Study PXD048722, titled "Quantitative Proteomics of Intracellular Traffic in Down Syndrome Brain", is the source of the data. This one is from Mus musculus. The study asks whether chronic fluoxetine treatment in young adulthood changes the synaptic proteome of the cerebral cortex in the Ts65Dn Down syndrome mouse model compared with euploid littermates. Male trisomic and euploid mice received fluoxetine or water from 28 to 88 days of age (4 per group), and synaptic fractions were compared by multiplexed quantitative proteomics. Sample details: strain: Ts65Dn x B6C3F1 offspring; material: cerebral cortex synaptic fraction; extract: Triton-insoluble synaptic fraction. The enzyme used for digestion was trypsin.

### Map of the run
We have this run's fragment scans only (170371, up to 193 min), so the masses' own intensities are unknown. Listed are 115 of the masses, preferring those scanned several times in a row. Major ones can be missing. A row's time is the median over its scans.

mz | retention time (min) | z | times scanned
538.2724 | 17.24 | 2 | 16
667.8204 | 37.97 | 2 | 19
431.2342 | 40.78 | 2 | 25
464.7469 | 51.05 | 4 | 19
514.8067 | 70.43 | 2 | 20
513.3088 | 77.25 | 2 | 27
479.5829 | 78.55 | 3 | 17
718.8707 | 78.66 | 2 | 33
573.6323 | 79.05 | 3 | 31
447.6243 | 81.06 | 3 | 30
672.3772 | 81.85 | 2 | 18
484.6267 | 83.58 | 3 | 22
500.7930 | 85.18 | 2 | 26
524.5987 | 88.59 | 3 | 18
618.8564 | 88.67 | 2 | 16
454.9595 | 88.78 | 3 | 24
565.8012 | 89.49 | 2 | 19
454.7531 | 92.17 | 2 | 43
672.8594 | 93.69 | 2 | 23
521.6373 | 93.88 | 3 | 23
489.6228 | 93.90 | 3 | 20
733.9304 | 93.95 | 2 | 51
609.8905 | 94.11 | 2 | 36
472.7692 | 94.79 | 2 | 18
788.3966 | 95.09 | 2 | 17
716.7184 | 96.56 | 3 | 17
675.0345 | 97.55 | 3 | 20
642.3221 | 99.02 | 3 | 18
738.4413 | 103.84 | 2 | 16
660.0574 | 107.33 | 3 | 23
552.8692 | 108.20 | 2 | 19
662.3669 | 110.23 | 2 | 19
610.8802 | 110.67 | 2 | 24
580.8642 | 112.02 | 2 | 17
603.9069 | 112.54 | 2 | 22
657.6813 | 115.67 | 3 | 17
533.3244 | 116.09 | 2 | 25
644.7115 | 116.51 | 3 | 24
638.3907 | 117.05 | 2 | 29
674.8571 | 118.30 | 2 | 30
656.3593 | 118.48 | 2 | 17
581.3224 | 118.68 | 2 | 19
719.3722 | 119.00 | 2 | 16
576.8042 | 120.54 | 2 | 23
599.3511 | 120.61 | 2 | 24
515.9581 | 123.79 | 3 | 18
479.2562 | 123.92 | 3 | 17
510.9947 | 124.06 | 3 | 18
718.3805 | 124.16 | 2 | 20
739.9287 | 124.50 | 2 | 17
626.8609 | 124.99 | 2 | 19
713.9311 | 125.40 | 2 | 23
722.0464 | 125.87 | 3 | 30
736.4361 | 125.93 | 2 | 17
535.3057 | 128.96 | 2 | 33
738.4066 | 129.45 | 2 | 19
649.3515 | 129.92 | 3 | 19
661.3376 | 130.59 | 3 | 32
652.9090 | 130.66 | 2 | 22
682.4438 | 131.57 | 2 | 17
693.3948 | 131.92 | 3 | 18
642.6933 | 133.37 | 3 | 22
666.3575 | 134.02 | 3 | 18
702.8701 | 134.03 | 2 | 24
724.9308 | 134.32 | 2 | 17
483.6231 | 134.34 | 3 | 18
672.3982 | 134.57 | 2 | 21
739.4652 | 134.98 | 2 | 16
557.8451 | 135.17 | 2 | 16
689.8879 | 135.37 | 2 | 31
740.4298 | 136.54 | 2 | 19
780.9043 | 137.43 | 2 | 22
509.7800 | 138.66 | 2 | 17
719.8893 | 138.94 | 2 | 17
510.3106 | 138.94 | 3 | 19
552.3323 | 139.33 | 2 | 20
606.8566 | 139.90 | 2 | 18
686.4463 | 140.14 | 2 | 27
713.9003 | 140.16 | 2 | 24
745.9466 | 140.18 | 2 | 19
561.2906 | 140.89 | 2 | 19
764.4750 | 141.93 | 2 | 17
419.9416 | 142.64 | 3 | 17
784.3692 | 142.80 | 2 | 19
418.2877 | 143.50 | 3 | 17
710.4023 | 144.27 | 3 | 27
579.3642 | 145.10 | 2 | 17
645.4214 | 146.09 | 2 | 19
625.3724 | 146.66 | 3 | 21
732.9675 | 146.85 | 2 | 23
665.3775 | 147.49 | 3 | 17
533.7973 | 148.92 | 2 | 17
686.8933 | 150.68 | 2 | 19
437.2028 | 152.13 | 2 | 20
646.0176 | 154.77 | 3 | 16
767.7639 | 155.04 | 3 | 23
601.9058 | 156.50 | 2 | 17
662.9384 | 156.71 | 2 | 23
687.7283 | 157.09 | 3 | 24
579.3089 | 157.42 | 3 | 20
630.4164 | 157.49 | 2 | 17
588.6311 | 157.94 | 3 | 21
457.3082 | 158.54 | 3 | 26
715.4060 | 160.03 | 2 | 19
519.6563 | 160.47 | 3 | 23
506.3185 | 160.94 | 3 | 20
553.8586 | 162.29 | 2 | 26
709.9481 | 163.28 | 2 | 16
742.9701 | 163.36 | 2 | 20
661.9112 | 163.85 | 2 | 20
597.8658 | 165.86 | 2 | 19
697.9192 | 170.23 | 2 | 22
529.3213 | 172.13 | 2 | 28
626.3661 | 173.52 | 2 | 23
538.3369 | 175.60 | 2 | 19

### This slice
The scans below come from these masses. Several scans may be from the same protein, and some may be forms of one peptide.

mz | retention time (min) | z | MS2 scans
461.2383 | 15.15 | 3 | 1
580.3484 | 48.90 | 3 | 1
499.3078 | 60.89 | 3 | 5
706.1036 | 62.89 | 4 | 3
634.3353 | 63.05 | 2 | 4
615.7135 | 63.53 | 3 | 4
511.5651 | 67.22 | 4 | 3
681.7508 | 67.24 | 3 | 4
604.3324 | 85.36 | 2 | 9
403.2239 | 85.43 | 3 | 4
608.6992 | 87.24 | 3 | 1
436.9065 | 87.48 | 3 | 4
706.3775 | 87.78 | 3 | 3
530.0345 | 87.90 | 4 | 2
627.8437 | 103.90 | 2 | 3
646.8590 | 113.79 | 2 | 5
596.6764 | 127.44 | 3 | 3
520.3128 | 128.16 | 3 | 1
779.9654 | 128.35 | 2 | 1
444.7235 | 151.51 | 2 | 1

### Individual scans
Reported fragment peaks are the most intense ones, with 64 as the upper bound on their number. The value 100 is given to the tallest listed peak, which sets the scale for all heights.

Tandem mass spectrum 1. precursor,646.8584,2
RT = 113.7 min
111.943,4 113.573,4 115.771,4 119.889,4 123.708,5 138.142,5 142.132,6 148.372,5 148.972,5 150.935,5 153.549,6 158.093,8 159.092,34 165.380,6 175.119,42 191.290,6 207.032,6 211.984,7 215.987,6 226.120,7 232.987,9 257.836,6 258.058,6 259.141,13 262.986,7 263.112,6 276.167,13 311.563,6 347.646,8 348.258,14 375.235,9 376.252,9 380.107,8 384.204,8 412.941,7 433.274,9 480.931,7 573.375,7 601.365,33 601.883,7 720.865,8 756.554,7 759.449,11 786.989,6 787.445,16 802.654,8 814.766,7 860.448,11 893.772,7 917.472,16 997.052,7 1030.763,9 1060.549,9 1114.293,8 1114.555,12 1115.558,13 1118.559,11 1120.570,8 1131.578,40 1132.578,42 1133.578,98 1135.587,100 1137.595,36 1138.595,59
Matched peaks: y(1)-NH3 at 158.093, imm W at 159.092, y(1) at 175.119, int(GPA) at 226.120, y(2)-NH3 at 259.141, y(2) at 276.167, a(1) at 348.258, y(3) at 375.235, b(1) at 376.252, b(2) at 433.274, b(4) at 601.365, a(5) at 759.449, b(5) at 787.445, y(7) at 860.448, y(8) at 917.472
Sequence: (+304.21)-AGPAWMVTR
Assignment confidence: 99%

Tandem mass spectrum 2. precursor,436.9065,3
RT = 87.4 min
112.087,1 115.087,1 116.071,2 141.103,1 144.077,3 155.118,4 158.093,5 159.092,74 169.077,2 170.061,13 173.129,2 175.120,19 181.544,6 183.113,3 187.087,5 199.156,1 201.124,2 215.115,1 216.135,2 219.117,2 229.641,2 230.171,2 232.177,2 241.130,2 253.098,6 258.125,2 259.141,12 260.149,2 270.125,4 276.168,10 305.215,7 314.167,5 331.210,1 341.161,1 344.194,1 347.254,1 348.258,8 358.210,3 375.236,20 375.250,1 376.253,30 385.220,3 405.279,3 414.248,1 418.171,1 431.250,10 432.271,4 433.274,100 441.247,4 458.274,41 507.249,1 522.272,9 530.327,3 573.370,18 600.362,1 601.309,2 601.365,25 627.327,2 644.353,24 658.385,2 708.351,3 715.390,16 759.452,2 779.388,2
Against scan 1, this peptide measures about 16.00 Da heavier. Recurring here: that scan's b(1), b(2), b(4), y(1), y(2) and y(3).
Matched peaks: imm R-NH3 at 112.087, y(1)-NH3 at 158.093, imm W at 159.092, int(VT-CO) at 173.129, y(1) at 175.120, int(VT-H2O) at 183.113, int(VT) at 201.124, int(AW) at 258.125, y(2)-NH3 at 259.141, y(2) at 276.168, cleaved tag at 305.215, a(1) at 348.258, y(3)-NH3 at 358.210, y(3) at 375.236, b(1) at 376.253, a(2) at 405.279, b(2) at 433.274, y(4)-CH4SO at 458.274, y(4) at 522.272, b(3) at 530.327, a(4) at 573.370, b(4) at 601.365, y(5)-CH4SO at 644.353, y(5) at 708.351, y(6)-CH4SO at 715.390, y(6) at 779.388
Sequence: (+304.21)-AGPAWM(+15.99)VTR
Assignment confidence: 99%

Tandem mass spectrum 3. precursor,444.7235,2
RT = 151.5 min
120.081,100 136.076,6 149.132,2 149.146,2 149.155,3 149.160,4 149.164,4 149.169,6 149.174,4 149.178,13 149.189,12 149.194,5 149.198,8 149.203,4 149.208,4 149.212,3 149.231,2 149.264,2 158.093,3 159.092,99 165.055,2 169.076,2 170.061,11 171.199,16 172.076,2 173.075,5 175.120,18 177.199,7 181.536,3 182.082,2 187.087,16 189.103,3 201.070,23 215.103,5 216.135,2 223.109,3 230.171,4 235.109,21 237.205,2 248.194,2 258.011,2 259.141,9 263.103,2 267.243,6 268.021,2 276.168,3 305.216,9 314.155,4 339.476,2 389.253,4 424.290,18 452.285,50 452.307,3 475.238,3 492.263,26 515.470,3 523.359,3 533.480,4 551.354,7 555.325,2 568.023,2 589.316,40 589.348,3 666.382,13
Matched peaks: y(1)-NH3 at 158.093, imm W at 159.092, y(1) at 175.120, y(2)-NH3 at 259.141, y(2) at 276.168, int(PCI) at 314.155, y(3) at 389.253, y(4)-NH3 at 475.238, y(4) at 492.263, y(5) at 589.316
Sequence: (+42.01)-AWPCITR
Assignment confidence: 99%

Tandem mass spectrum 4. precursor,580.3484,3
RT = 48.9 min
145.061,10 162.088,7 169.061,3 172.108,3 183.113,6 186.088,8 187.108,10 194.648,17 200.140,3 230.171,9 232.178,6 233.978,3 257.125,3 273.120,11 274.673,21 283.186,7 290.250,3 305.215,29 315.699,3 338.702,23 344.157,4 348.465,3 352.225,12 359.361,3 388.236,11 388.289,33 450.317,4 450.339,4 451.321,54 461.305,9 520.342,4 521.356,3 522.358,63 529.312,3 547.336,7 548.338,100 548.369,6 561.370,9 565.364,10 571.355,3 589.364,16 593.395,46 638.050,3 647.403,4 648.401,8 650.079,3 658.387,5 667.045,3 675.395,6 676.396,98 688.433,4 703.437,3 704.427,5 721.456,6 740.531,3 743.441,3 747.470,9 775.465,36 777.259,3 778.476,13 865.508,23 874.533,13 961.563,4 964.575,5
Matched peaks: int(SG) at 145.061, int(GQ) at 186.088, int(VS) at 187.108, int(GQA) at 257.125, int(SGQ) at 273.120, b(2) 2+ at 274.673, cleaved tag at 305.215, b(3) 2+ at 338.702, int(SGQA) at 344.157, b(4) 2+ at 388.236, y(1) at 451.321, a(2) at 520.342, y(2) at 522.358, b(2) at 548.338, int(K(+304.21)Q) at 561.370, y(3) at 593.395, a(3) at 648.401, b(3)-H2O at 658.387, b(3) at 676.396, y(4)-NH3 at 704.427, y(4) at 721.456, a(4) at 747.470, b(4) at 775.465, y(5) at 778.476, y(6) at 865.508, b(5) at 874.533, b(6) at 961.563, y(7) at 964.575
Sequence: DK(+304.21)QVVSGQAAK(+304.21)
Assignment confidence: 99%

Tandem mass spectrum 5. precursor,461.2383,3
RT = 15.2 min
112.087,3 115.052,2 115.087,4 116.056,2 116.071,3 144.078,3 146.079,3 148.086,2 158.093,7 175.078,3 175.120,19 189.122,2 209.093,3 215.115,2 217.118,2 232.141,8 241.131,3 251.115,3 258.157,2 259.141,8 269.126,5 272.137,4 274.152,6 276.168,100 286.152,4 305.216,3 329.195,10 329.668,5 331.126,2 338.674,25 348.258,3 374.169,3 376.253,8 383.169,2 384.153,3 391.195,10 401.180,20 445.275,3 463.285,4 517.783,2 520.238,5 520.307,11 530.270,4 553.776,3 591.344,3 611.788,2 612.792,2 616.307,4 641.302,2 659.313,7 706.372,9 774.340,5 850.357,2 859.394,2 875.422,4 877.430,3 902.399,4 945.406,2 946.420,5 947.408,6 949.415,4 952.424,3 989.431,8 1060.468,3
Matched peaks: imm R-NH3 at 112.087, y(1)-NH3 at 158.093, y(1) at 175.120, y(2)-H2O at 258.157, y(2)-NH3 at 259.141, int(RD) at 272.137, y(4) 2+ at 274.152, y(2) at 276.168, int(ER) at 286.152, cleaved tag at 305.216, y(5)-H2O 2+ at 329.668, int(SGAD) at 331.126, y(5) 2+ at 338.674, a(1) at 348.258, y(3)-NH3 at 374.169, b(1) at 376.253, int(DER-H2O) at 383.169, y(3) at 391.195, int(DER) at 401.180, b(2)-H2O at 445.275, b(2) at 463.285, b(3) at 520.307, y(4)-NH3 at 530.270, b(8) 2+ at 553.776, b(4) at 591.344, y(5)-NH3 at 659.313, b(5) at 706.372, y(6)-NH3 at 774.340, y(8)-NH3 at 902.399, y(9)-NH3 at 989.431
Sequence: (+304.21)-ASGADERDTR
Assignment confidence: 99%

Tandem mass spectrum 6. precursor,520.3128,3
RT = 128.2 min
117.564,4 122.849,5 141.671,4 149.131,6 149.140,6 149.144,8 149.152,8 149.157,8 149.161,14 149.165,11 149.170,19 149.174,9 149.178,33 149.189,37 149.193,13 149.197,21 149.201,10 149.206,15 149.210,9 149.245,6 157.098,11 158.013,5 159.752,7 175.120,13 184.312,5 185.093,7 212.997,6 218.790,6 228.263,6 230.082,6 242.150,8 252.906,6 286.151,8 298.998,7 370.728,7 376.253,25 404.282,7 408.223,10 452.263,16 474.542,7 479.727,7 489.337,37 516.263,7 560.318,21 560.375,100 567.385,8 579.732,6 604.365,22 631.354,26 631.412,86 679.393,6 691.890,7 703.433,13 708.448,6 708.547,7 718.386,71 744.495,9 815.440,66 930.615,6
Matched peaks: int(PS-CO) at 157.098, y(1) at 175.120, int(PS) at 185.093, int(LQ) at 242.150, y(2)-NH3 at 286.151, b(1) at 376.253, y(8) 2+ at 408.223, b(2) at 489.337, y(5) at 560.318, b(3) at 560.375, y(6) at 631.354, b(4) at 631.412, y(7) at 718.386, b(5) at 744.495, y(8) at 815.440
Sequence: (+304.21)-ALAALPSAGSLQR
Assignment confidence: 99%

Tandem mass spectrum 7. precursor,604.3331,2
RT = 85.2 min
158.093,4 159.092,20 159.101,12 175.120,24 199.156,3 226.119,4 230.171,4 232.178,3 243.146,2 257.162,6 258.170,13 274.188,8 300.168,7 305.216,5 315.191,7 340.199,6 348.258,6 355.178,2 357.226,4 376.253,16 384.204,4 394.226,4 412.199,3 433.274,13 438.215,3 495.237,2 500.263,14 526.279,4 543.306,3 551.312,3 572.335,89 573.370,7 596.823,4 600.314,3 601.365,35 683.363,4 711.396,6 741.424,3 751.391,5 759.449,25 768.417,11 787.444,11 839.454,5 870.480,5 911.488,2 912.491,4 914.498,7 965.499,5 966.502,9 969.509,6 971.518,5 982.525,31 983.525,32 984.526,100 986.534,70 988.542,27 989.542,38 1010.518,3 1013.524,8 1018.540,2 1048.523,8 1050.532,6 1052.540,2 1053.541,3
Matched peaks: y(1)-NH3 at 158.093, imm W at 159.092, y(1) at 175.120, y(2)-NH3 at 257.162, y(2) at 274.188, cleaved tag at 305.216, a(1) at 348.258, y(3)-CH4SO at 357.226, b(1) at 376.253, b(2) at 433.274, y(4)-CH4SO at 543.306, precursor-CH4SO 2+ at 572.335, a(4) at 573.370, b(4) at 601.365, y(6)-CH4SO at 711.396, a(5) at 759.449, y(7)-CH4SO at 768.417, b(5) at 787.444, b(6)-CH4SO at 870.480
Sequence: (+304.21)-AGPAWM(+15.99)VR
Assignment confidence: 99%

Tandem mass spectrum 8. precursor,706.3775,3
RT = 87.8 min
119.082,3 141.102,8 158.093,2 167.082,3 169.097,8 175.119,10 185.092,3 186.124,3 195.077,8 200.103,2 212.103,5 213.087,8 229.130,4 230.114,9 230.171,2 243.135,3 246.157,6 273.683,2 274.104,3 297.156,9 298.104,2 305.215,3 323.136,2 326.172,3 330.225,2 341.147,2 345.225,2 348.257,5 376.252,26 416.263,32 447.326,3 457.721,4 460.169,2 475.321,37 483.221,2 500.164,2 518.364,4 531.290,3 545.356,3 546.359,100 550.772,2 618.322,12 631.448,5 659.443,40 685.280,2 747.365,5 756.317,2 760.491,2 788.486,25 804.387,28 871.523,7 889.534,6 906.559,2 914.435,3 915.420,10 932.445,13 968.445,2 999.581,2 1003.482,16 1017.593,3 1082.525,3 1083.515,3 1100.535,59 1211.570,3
Matched peaks: int(PA-CO) at 141.102, y(1)-NH3 at 158.093, int(PA) at 169.097, y(1) at 175.119, int(AQ) at 200.103, int(TQ-H2O) at 212.103, y(2)-NH3 at 229.130, int(TQ) at 230.114, int(IE) at 243.135, y(2) at 246.157, int(GES) at 274.104, int(QPA) at 297.156, cleaved tag at 305.215, y(3) at 345.225, a(1) at 348.257, b(1) at 376.252, y(4) at 416.263, a(2) at 447.326, y(9)-H2O 2+ at 457.721, b(2) at 475.321, int(PAQGE) at 483.221, a(3) at 518.364, y(5) at 531.290, b(3) at 546.359, y(11) 2+ at 550.772, y(6) at 618.322, a(4) at 631.448, b(4) at 659.443, y(7) at 747.365, a(5) at 760.491, b(5) at 788.486, y(8) at 804.387, b(6)-H2O at 871.523, b(6) at 889.534, y(9)-H2O at 914.435, y(9)-NH3 at 915.420, y(9) at 932.445, b(7)-H2O at 999.581, y(10) at 1003.482, b(7) at 1017.593, y(11)-H2O at 1082.525, y(11)-NH3 at 1083.515, y(11) at 1100.535, y(12)-NH3 at 1211.570
Sequence: (+304.21)-AVAIETQPAQGESDAVAR
Assignment confidence: 99%

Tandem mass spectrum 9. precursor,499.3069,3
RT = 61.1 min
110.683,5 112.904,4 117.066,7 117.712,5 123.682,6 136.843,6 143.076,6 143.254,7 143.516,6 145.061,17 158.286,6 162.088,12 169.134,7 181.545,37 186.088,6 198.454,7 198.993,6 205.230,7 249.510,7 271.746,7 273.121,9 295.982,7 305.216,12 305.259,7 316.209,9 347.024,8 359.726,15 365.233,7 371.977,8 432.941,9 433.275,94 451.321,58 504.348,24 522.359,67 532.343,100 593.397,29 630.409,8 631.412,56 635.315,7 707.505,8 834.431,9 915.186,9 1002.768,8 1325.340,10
Against scan 4, this peptide measures about 243.12 Da lighter. Shared peaks include that scan's y(1), y(2) and y(3). Shifted by that mass: scan 4's b(3) to 433.275 (b(1) here), b(4) to 532.343 (b(2) here), b(5) to 631.412 (b(3) here).
Matched peaks: int(SG-CO) at 117.066, int(SG) at 145.061, int(GQ) at 186.088, int(SGQ) at 273.121, cleaved tag at 305.216, b(1) at 433.275, y(1) at 451.321, a(2) at 504.348, y(2) at 522.359, b(2) at 532.343, y(3) at 593.397, b(3) at 631.412
Sequence: (+304.21)-QVVSGQAAK(+304.21)
Assignment confidence: 99%

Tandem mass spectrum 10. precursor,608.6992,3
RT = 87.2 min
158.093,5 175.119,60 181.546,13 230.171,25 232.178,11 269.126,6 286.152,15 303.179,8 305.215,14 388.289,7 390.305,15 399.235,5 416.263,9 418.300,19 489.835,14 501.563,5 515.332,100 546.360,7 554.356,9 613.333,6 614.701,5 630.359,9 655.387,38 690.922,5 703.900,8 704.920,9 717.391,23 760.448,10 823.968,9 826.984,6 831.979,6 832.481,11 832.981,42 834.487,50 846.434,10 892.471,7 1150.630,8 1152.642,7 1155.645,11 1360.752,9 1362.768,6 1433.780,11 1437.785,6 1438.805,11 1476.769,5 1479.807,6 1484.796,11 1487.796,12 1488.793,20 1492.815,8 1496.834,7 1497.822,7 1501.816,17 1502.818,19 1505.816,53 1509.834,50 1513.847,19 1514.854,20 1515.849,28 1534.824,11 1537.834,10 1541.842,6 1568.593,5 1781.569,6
Matched peaks: y(1)-NH3 at 158.093, y(1) at 175.119, y(2)-NH3 at 286.152, y(2) at 303.179, cleaved tag at 305.215, a(1) at 390.305, y(3)-NH3 at 399.235, y(3) at 416.263, b(1) at 418.300, b(3) 2+ at 489.835, y(4) at 515.332, b(2) at 546.360, b(4) 2+ at 554.356, y(5)-NH3 at 613.333, y(5) at 630.359, b(6) 2+ at 655.387, y(9) 2+ at 703.900, b(7) 2+ at 704.920, y(6) at 717.391, y(7) at 846.434
Sequence: (+304.21)-LQK(+304.21)ESDVLQR
Assignment confidence: 99%

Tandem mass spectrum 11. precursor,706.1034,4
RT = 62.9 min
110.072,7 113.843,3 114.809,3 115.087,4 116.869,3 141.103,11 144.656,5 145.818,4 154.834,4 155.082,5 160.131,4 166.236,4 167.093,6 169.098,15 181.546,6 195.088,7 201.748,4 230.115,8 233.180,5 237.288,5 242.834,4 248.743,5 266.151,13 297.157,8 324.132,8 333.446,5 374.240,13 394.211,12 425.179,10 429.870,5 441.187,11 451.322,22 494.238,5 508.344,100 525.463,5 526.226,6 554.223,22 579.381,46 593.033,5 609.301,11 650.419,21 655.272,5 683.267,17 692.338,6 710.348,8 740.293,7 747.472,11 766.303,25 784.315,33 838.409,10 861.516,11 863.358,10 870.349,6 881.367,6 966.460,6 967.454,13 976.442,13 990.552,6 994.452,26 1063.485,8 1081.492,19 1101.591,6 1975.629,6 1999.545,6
Matched peaks: imm H at 110.072, int(PA-CO) at 141.103, int(GP) at 155.082, int(GH-CO) at 167.093, int(PA) at 169.098, int(GH) at 195.088, int(QT) at 230.115, int(PPA) at 266.151, int(PAQ) at 297.157, int(EGH) at 324.132, y(5) 2+ at 374.240, int(PPAQ) at 394.211, b(4) at 425.179, b(8) 2+ at 441.187, y(1) at 451.322, y(2) at 508.344, a(5) at 526.226, b(5) at 554.223, y(3) at 579.381, int(PPAQSQ) at 609.301, y(4) at 650.419, a(6) at 655.272, b(6) at 683.267, y(5) at 747.472, b(7)-H2O at 766.303, b(7) at 784.315, y(7) at 861.516, b(8)-H2O at 863.358, b(8) at 881.367, a(9) at 966.460, b(9)-H2O at 976.442, y(8) at 990.552, b(9) at 994.452, y(9)-NH3 at 1101.591
Sequence: TEGHEETPLPPAQSQTQEGGPAAGK(+304.21)
Assignment confidence: 99%

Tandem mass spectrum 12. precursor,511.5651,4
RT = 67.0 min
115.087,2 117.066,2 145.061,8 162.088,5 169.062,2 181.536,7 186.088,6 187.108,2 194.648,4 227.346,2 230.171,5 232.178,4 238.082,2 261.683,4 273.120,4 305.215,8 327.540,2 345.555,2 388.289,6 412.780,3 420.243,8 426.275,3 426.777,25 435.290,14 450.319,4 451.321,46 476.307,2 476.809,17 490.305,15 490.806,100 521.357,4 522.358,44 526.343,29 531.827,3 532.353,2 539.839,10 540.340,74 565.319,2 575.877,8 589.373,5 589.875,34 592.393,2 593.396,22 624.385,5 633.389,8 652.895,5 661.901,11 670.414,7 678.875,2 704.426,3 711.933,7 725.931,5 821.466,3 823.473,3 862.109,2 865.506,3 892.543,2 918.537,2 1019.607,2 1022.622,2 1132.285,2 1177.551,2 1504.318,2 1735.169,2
Compared with scan 4, this peptide measures about 304.21 Da heavier. Shared peaks include that scan's y(1), y(2), y(3) and y(6). Moved by the same mass, divided by the ion's charge: that scan's b(2) 2+ to 426.777, b(3) 2+ to 490.806, b(4) 2+ to 540.340.
Matched peaks: int(SG-CO) at 117.066, int(SG) at 145.061, int(GQ) at 186.088, int(VS) at 187.108, y(2) 2+ at 261.683, int(SGQ) at 273.120, cleaved tag at 305.215, b(1) at 420.243, b(2) 2+ at 426.777, y(1) at 451.321, b(3) 2+ at 490.806, y(2) at 522.358, b(4)-NH3 2+ at 531.827, b(4) 2+ at 540.340, b(5) 2+ at 589.875, y(3) at 593.396, b(6)-H2O 2+ at 624.385, b(6) 2+ at 633.389, b(7)-H2O 2+ at 652.895, b(7) 2+ at 661.901, y(4)-NH3 at 704.426, b(8) 2+ at 725.931, y(6) at 865.506
Sequence: (+304.21)-DK(+304.21)QVVSGQAAK(+304.21)
Assignment confidence: 99%

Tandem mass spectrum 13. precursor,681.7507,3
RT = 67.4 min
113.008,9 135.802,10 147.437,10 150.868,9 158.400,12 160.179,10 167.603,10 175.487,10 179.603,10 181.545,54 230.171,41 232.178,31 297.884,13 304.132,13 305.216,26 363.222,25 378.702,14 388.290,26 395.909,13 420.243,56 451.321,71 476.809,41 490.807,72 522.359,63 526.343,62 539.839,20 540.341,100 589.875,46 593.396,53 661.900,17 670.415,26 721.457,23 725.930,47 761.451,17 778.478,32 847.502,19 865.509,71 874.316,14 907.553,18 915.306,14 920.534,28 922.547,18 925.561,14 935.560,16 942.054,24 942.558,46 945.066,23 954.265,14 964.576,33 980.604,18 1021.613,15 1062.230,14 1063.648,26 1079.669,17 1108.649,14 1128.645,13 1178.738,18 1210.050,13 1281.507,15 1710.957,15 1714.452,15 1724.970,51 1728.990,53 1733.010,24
Same neutral mass as scan 12, in a different charge state and at about the same time. The peaks in common include that scan's b(4) 2+, b(5) 2+, b(7) 2+, b(8) 2+, y(1), y(2), y(3) and y(6).
Matched peaks: cleaved tag at 305.216, b(1) at 420.243, y(1) at 451.321, b(3) 2+ at 490.807, y(2) at 522.359, b(4) 2+ at 540.341, b(5) 2+ at 589.875, y(3) at 593.396, b(7) 2+ at 661.900, y(4) at 721.457, b(8) 2+ at 725.930, b(9) 2+ at 761.451, y(5) at 778.478, y(6)-H2O at 847.502, y(6) at 865.509, y(7) at 964.576, b(3) at 980.604, y(8) at 1063.648, b(4) at 1079.669, b(5) at 1178.738
Sequence: (+304.21)-DK(+304.21)QVVSGQAAK(+304.21)
Assignment confidence: 99%

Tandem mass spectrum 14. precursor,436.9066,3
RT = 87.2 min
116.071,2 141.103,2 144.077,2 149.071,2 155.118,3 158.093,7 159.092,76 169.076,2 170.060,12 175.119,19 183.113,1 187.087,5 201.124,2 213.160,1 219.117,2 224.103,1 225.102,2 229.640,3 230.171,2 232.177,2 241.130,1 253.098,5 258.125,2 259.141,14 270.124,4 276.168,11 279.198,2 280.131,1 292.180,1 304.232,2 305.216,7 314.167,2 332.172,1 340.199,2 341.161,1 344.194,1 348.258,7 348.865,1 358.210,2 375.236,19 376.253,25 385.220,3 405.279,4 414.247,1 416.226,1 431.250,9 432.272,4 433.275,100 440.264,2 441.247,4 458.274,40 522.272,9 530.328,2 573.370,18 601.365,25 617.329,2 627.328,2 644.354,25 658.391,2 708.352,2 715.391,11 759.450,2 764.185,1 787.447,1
The same precursor as scan 2 and at about the same time. Recurring here: scan 2's b(2), b(3), b(4), y(1), y(2), y(3), y(4) and y(5).
Matched peaks: y(1)-NH3 at 158.093, imm W at 159.092, y(1) at 175.119, int(VT-H2O) at 183.113, int(VT) at 201.124, int(AW) at 258.125, y(2)-NH3 at 259.141, y(2) at 276.168, cleaved tag at 305.216, a(1) at 348.258, y(3)-NH3 at 358.210, y(3) at 375.236, b(1) at 376.253, a(2) at 405.279, b(2) at 433.275, y(4)-CH4SO at 458.274, y(4) at 522.272, b(3) at 530.328, a(4) at 573.370, b(4) at 601.365, y(5)-CH4SO at 644.354, y(5) at 708.352, y(6)-CH4SO at 715.391, a(5) at 759.450, b(5) at 787.447
Sequence: (+304.21)-AGPAWM(+15.99)VTR
Assignment confidence: 99%

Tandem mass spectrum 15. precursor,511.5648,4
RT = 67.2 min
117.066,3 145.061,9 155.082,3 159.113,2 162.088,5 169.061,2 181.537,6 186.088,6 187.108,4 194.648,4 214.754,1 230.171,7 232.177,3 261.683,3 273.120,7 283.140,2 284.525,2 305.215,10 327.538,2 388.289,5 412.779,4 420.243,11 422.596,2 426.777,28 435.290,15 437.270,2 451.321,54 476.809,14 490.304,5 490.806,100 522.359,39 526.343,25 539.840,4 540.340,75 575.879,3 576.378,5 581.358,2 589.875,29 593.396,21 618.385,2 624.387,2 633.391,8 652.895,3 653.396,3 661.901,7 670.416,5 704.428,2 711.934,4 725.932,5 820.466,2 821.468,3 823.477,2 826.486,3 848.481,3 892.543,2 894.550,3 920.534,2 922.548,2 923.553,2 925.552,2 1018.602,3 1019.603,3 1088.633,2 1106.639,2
The same neutral mass as scan 13, in a different charge state and at about the same time. Recurring here: that scan's b(3) 2+, b(4) 2+, b(5) 2+, b(7) 2+, b(8) 2+, y(1), y(2) and y(3).
Matched peaks: int(SG-CO) at 117.066, int(SG) at 145.061, int(VS-CO) at 159.113, int(GQ) at 186.088, int(VS) at 187.108, y(2) 2+ at 261.683, int(SGQ) at 273.120, cleaved tag at 305.215, b(1) at 420.243, b(2) 2+ at 426.777, y(1) at 451.321, b(3) 2+ at 490.806, y(2) at 522.359, b(4) 2+ at 540.340, b(5)-NH3 2+ at 581.358, b(5) 2+ at 589.875, y(3) at 593.396, b(6)-H2O 2+ at 624.387, b(6) 2+ at 633.391, b(7)-H2O 2+ at 652.895, b(7)-H2O 2+ iso1 at 653.396, b(7) 2+ at 661.901, y(4)-NH3 at 704.428, b(8) 2+ at 725.932, y(6)-NH3 at 848.481
Sequence: (+304.21)-DK(+304.21)QVVSGQAAK(+304.21)
Assignment confidence: 99%

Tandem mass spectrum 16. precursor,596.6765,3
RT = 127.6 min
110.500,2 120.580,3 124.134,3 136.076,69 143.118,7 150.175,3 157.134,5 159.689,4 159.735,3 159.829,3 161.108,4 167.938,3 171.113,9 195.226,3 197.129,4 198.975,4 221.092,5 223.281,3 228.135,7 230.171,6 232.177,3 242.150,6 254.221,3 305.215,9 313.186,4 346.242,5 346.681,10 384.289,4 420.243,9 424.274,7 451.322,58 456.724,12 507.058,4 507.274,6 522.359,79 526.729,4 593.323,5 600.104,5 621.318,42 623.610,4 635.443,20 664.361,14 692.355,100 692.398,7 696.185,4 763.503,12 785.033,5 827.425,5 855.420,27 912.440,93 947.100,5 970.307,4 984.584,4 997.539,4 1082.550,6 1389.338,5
Matched peaks: none
Sequence: not identified

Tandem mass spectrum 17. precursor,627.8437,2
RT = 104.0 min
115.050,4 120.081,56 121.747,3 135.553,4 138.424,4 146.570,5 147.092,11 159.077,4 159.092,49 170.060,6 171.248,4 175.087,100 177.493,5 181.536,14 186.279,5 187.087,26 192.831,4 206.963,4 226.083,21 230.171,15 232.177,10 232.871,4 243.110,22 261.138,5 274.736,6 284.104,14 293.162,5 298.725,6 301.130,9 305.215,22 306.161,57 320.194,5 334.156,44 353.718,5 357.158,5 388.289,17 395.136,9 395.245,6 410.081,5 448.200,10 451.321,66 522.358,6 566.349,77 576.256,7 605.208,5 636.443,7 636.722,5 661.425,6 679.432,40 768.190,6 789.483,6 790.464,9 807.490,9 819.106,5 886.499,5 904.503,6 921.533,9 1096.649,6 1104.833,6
Matched peaks: imm F at 120.081, imm W at 159.092, int(NQ) at 243.110, int(WN) at 301.130, cleaved tag at 305.215, a(2) at 306.161, b(2) at 334.156, y(4)-H2O 2+ at 395.245, b(3) at 448.200, y(1) at 451.321, y(2) at 566.349, b(4) at 576.256, y(3)-H2O at 661.425, y(3) at 679.432, y(4)-H2O at 789.483, y(4)-NH3 at 790.464, y(4) at 807.490, y(5)-NH3 at 904.503, y(5) at 921.533
Sequence: FWNQLDK(+304.21)
Assignment confidence: 98%

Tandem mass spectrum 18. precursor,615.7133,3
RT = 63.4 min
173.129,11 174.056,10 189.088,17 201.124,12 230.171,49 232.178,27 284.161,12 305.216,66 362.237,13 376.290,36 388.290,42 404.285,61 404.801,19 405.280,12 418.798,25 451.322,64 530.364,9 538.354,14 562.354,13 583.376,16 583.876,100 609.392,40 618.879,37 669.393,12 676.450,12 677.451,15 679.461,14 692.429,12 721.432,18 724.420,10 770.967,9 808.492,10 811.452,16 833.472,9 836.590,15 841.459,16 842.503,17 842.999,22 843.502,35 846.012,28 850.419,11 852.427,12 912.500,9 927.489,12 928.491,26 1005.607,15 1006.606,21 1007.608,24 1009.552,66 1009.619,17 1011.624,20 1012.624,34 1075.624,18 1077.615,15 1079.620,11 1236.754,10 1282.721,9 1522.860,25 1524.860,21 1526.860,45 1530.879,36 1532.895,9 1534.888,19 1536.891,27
Matched peaks: cleaved tag at 305.216, a(1) at 376.290, b(1) at 404.285, b(2) 2+ at 418.798, y(1) at 451.322, y(2) at 538.354, y(3) at 609.392, b(6) 2+ at 618.879, y(8) 2+ at 721.432, y(4) at 724.420, y(5) at 811.452, b(2) at 836.590, y(6) at 912.500, y(7) at 1009.552, b(6) at 1236.754
Sequence: (+304.21)-VK(+304.21)PTSDASK(+304.21)
Assignment confidence: 99%

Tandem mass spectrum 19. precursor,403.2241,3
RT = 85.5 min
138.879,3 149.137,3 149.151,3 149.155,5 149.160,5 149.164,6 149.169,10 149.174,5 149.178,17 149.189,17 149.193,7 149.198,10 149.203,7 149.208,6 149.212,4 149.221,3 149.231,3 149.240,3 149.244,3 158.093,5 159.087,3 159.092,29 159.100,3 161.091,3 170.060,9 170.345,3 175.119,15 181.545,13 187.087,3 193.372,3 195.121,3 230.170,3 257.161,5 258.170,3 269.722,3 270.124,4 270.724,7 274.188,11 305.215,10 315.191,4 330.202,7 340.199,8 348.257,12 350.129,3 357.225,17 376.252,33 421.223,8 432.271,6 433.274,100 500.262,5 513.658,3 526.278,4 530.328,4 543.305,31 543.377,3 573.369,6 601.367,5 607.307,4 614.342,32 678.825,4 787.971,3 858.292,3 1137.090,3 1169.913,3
The same neutral mass as scan 7, at another charge and at about the same time. Shared peaks include that scan's b(1), b(2), b(4), y(1) and y(2).
Matched peaks: y(1)-NH3 at 158.093, imm W at 159.092, y(1) at 175.119, y(2)-NH3 at 257.161, y(2) at 274.188, cleaved tag at 305.215, a(1) at 348.257, y(3)-CH4SO at 357.225, b(1) at 376.252, y(3) at 421.223, b(2) at 433.274, b(3) at 530.328, y(4)-CH4SO at 543.305, a(4) at 573.369, b(4) at 601.367, y(4) at 607.307, y(5)-CH4SO at 614.342
Sequence: (+304.21)-AGPAWM(+15.99)VR
Assignment confidence: 99%

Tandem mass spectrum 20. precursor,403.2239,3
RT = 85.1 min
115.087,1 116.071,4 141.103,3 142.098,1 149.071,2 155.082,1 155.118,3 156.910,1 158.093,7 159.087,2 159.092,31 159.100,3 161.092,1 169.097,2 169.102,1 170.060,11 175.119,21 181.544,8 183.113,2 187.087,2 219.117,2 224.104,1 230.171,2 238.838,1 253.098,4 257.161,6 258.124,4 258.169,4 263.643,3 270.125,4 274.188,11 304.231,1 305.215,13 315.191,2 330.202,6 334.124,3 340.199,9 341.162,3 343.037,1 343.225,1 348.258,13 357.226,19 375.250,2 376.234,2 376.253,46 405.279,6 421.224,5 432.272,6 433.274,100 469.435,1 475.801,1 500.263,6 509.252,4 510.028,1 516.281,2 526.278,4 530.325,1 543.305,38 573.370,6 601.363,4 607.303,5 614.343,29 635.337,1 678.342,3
Same precursor as scan 19 and at about the same time. Recurring here: scan 19's b(1), b(2), b(3), b(4), y(1), y(2), y(3) and y(4).
Matched peaks: int(PA-CO) at 141.103, int(GP) at 155.082, y(1)-NH3 at 158.093, imm W at 159.092, int(PA) at 169.097, y(1) at 175.119, y(2)-NH3 at 257.161, int(AW) at 258.124, y(2) at 274.188, cleaved tag at 305.215, int(WM(+15.99)) at 334.124, a(1) at 348.258, y(3)-CH4SO at 357.226, b(1) at 376.253, a(2) at 405.279, y(3) at 421.224, b(2) at 433.274, b(3) at 530.325, y(4)-CH4SO at 543.305, a(4) at 573.370, b(4) at 601.363, y(4) at 607.303, y(5)-CH4SO at 614.343, y(5) at 678.342
Sequence: (+304.21)-AGPAWM(+15.99)VR
Assignment confidence: 99%

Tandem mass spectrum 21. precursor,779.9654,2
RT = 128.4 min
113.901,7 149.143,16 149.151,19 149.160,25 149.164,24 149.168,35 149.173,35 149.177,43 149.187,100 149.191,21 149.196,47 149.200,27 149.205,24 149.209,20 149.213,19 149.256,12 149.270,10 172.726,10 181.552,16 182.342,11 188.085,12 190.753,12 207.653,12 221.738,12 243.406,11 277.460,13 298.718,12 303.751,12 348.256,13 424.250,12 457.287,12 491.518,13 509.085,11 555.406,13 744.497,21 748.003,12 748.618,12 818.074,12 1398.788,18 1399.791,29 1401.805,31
Matched peaks: a(1) at 348.256, b(5) at 744.497
Sequence: (+304.21)-ALAALPSAGSLQR
Assignment confidence: 60%

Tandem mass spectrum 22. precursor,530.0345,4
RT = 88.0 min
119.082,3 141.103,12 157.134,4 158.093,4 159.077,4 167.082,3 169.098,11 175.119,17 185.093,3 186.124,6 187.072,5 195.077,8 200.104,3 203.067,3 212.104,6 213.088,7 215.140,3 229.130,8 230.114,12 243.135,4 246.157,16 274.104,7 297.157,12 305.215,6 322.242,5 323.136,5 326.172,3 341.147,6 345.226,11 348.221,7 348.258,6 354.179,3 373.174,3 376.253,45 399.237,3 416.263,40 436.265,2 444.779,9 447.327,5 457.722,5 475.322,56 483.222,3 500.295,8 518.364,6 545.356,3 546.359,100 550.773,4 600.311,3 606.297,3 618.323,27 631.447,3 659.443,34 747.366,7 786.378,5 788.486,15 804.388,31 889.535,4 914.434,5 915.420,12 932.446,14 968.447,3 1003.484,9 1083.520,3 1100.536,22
Same neutral mass as scan 8, at another charge and at about the same time. The peaks in common include that scan's y(4), y(6), y(7), y(8), y(9), y(10), y(11) and y(11) 2+.
Matched peaks: int(PA-CO) at 141.103, y(1)-NH3 at 158.093, int(GE-CO) at 159.077, int(PA) at 169.098, y(1) at 175.119, int(GE) at 187.072, int(AQ) at 200.104, int(SD) at 203.067, int(TQ-H2O) at 212.104, int(IE-CO) at 215.140, y(2)-NH3 at 229.130, int(TQ) at 230.114, int(IE) at 243.135, y(2) at 246.157, int(GES) at 274.104, int(QPA) at 297.157, cleaved tag at 305.215, y(3) at 345.226, a(1) at 348.258, int(PAQG) at 354.179, int(SDAV) at 373.174, b(1) at 376.253, y(4)-NH3 at 399.237, y(4) at 416.263, a(2) at 447.327, y(9)-H2O 2+ at 457.722, b(2) at 475.322, int(PAQGE) at 483.222, a(3) at 518.364, b(3) at 546.359, y(11) 2+ at 550.773, y(6)-H2O at 600.311, y(6) at 618.323, a(4) at 631.447, b(4) at 659.443, y(7) at 747.366, b(5) at 788.486, y(8) at 804.388, b(6) at 889.535, y(9)-H2O at 914.434, y(9)-NH3 at 915.420, y(9) at 932.446, y(10) at 1003.484, y(11)-NH3 at 1083.520, y(11) at 1100.536
Sequence: (+304.21)-AVAIETQPAQGESDAVAR
Assignment confidence: 99%

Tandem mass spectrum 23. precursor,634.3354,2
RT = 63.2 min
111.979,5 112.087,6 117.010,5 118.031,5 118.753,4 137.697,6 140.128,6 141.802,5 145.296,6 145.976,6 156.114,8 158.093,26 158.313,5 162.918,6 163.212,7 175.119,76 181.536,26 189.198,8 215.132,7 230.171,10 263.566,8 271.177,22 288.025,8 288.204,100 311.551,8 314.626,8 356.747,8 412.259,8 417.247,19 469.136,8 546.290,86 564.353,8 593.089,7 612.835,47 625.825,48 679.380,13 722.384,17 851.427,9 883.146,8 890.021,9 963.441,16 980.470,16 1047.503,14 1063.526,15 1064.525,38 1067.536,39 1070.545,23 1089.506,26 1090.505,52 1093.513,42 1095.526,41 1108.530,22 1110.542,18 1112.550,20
Matched peaks: imm R-NH3 at 112.087, y(1)-NH3 at 158.093, y(1) at 175.119, y(2)-NH3 at 271.177, y(2) at 288.204, y(3) at 417.247, y(4) at 546.290, precursor-NH3 2+ at 625.825, b(4) at 722.384, b(5) at 851.427, b(6)-NH3 at 963.441, b(6) at 980.470
Sequence: (+304.21)-SMAQEEIR
Assignment confidence: 90%

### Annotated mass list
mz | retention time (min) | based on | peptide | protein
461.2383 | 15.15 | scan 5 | (+304.21)-ASGADERDTR | Map6
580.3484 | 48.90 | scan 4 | DK(+304.21)QVVSGQAAK(+304.21) | Map6
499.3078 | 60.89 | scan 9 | (+304.21)-QVVSGQAAK(+304.21) | Map6
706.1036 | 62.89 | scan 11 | TEGHEETPLPPAQSQTQEGGPAAGK(+304.21) | Map6
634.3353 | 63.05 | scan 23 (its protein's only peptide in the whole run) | (+304.21)-SMAQEEIR | Abca2 (rests on one peptide)
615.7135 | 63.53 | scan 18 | (+304.21)-VK(+304.21)PTSDASK(+304.21) | Map6
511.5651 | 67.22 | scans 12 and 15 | (+304.21)-DK(+304.21)QVVSGQAAK(+304.21) | Map6
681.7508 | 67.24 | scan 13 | (+304.21)-DK(+304.21)QVVSGQAAK(+304.21) | Map6
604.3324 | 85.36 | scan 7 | (+304.21)-AGPAWM(+15.99)VR | Map6
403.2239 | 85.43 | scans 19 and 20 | (+304.21)-AGPAWM(+15.99)VR | Map6
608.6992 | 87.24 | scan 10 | (+304.21)-LQK(+304.21)ESDVLQR | Cask
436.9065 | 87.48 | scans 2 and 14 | (+304.21)-AGPAWM(+15.99)VTR | Map6
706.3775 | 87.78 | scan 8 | (+304.21)-AVAIETQPAQGESDAVAR | Map6
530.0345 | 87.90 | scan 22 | (+304.21)-AVAIETQPAQGESDAVAR | Map6
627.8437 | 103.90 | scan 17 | FWNQLDK(+304.21) | Map6
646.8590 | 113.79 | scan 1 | (+304.21)-AGPAWMVTR | Map6
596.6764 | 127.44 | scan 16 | not assigned | -
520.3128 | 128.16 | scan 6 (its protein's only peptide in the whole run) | (+304.21)-ALAALPSAGSLQR | Scrib (rests on one peptide)
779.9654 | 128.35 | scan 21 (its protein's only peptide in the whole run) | (+304.21)-ALAALPSAGSLQR (uncertain) | Scrib, if the peptide is right (rests on one peptide)
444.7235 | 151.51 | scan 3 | (+42.01)-AWPCITR | Map6

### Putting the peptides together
- Scans 1, 2, 3, 4, 5, 7, 8, 9, 11, 12, 13, 14, 15, 17, 18, 19, 20 and 22: 10 peptides of Microtubule-associated protein 6 (Map6, Q7TSJ2). These scans cover residues 2-8, 15-21, 60-77, 239-247, 340-374, 377-384, 528-538 and 571-579 of its 906 residues.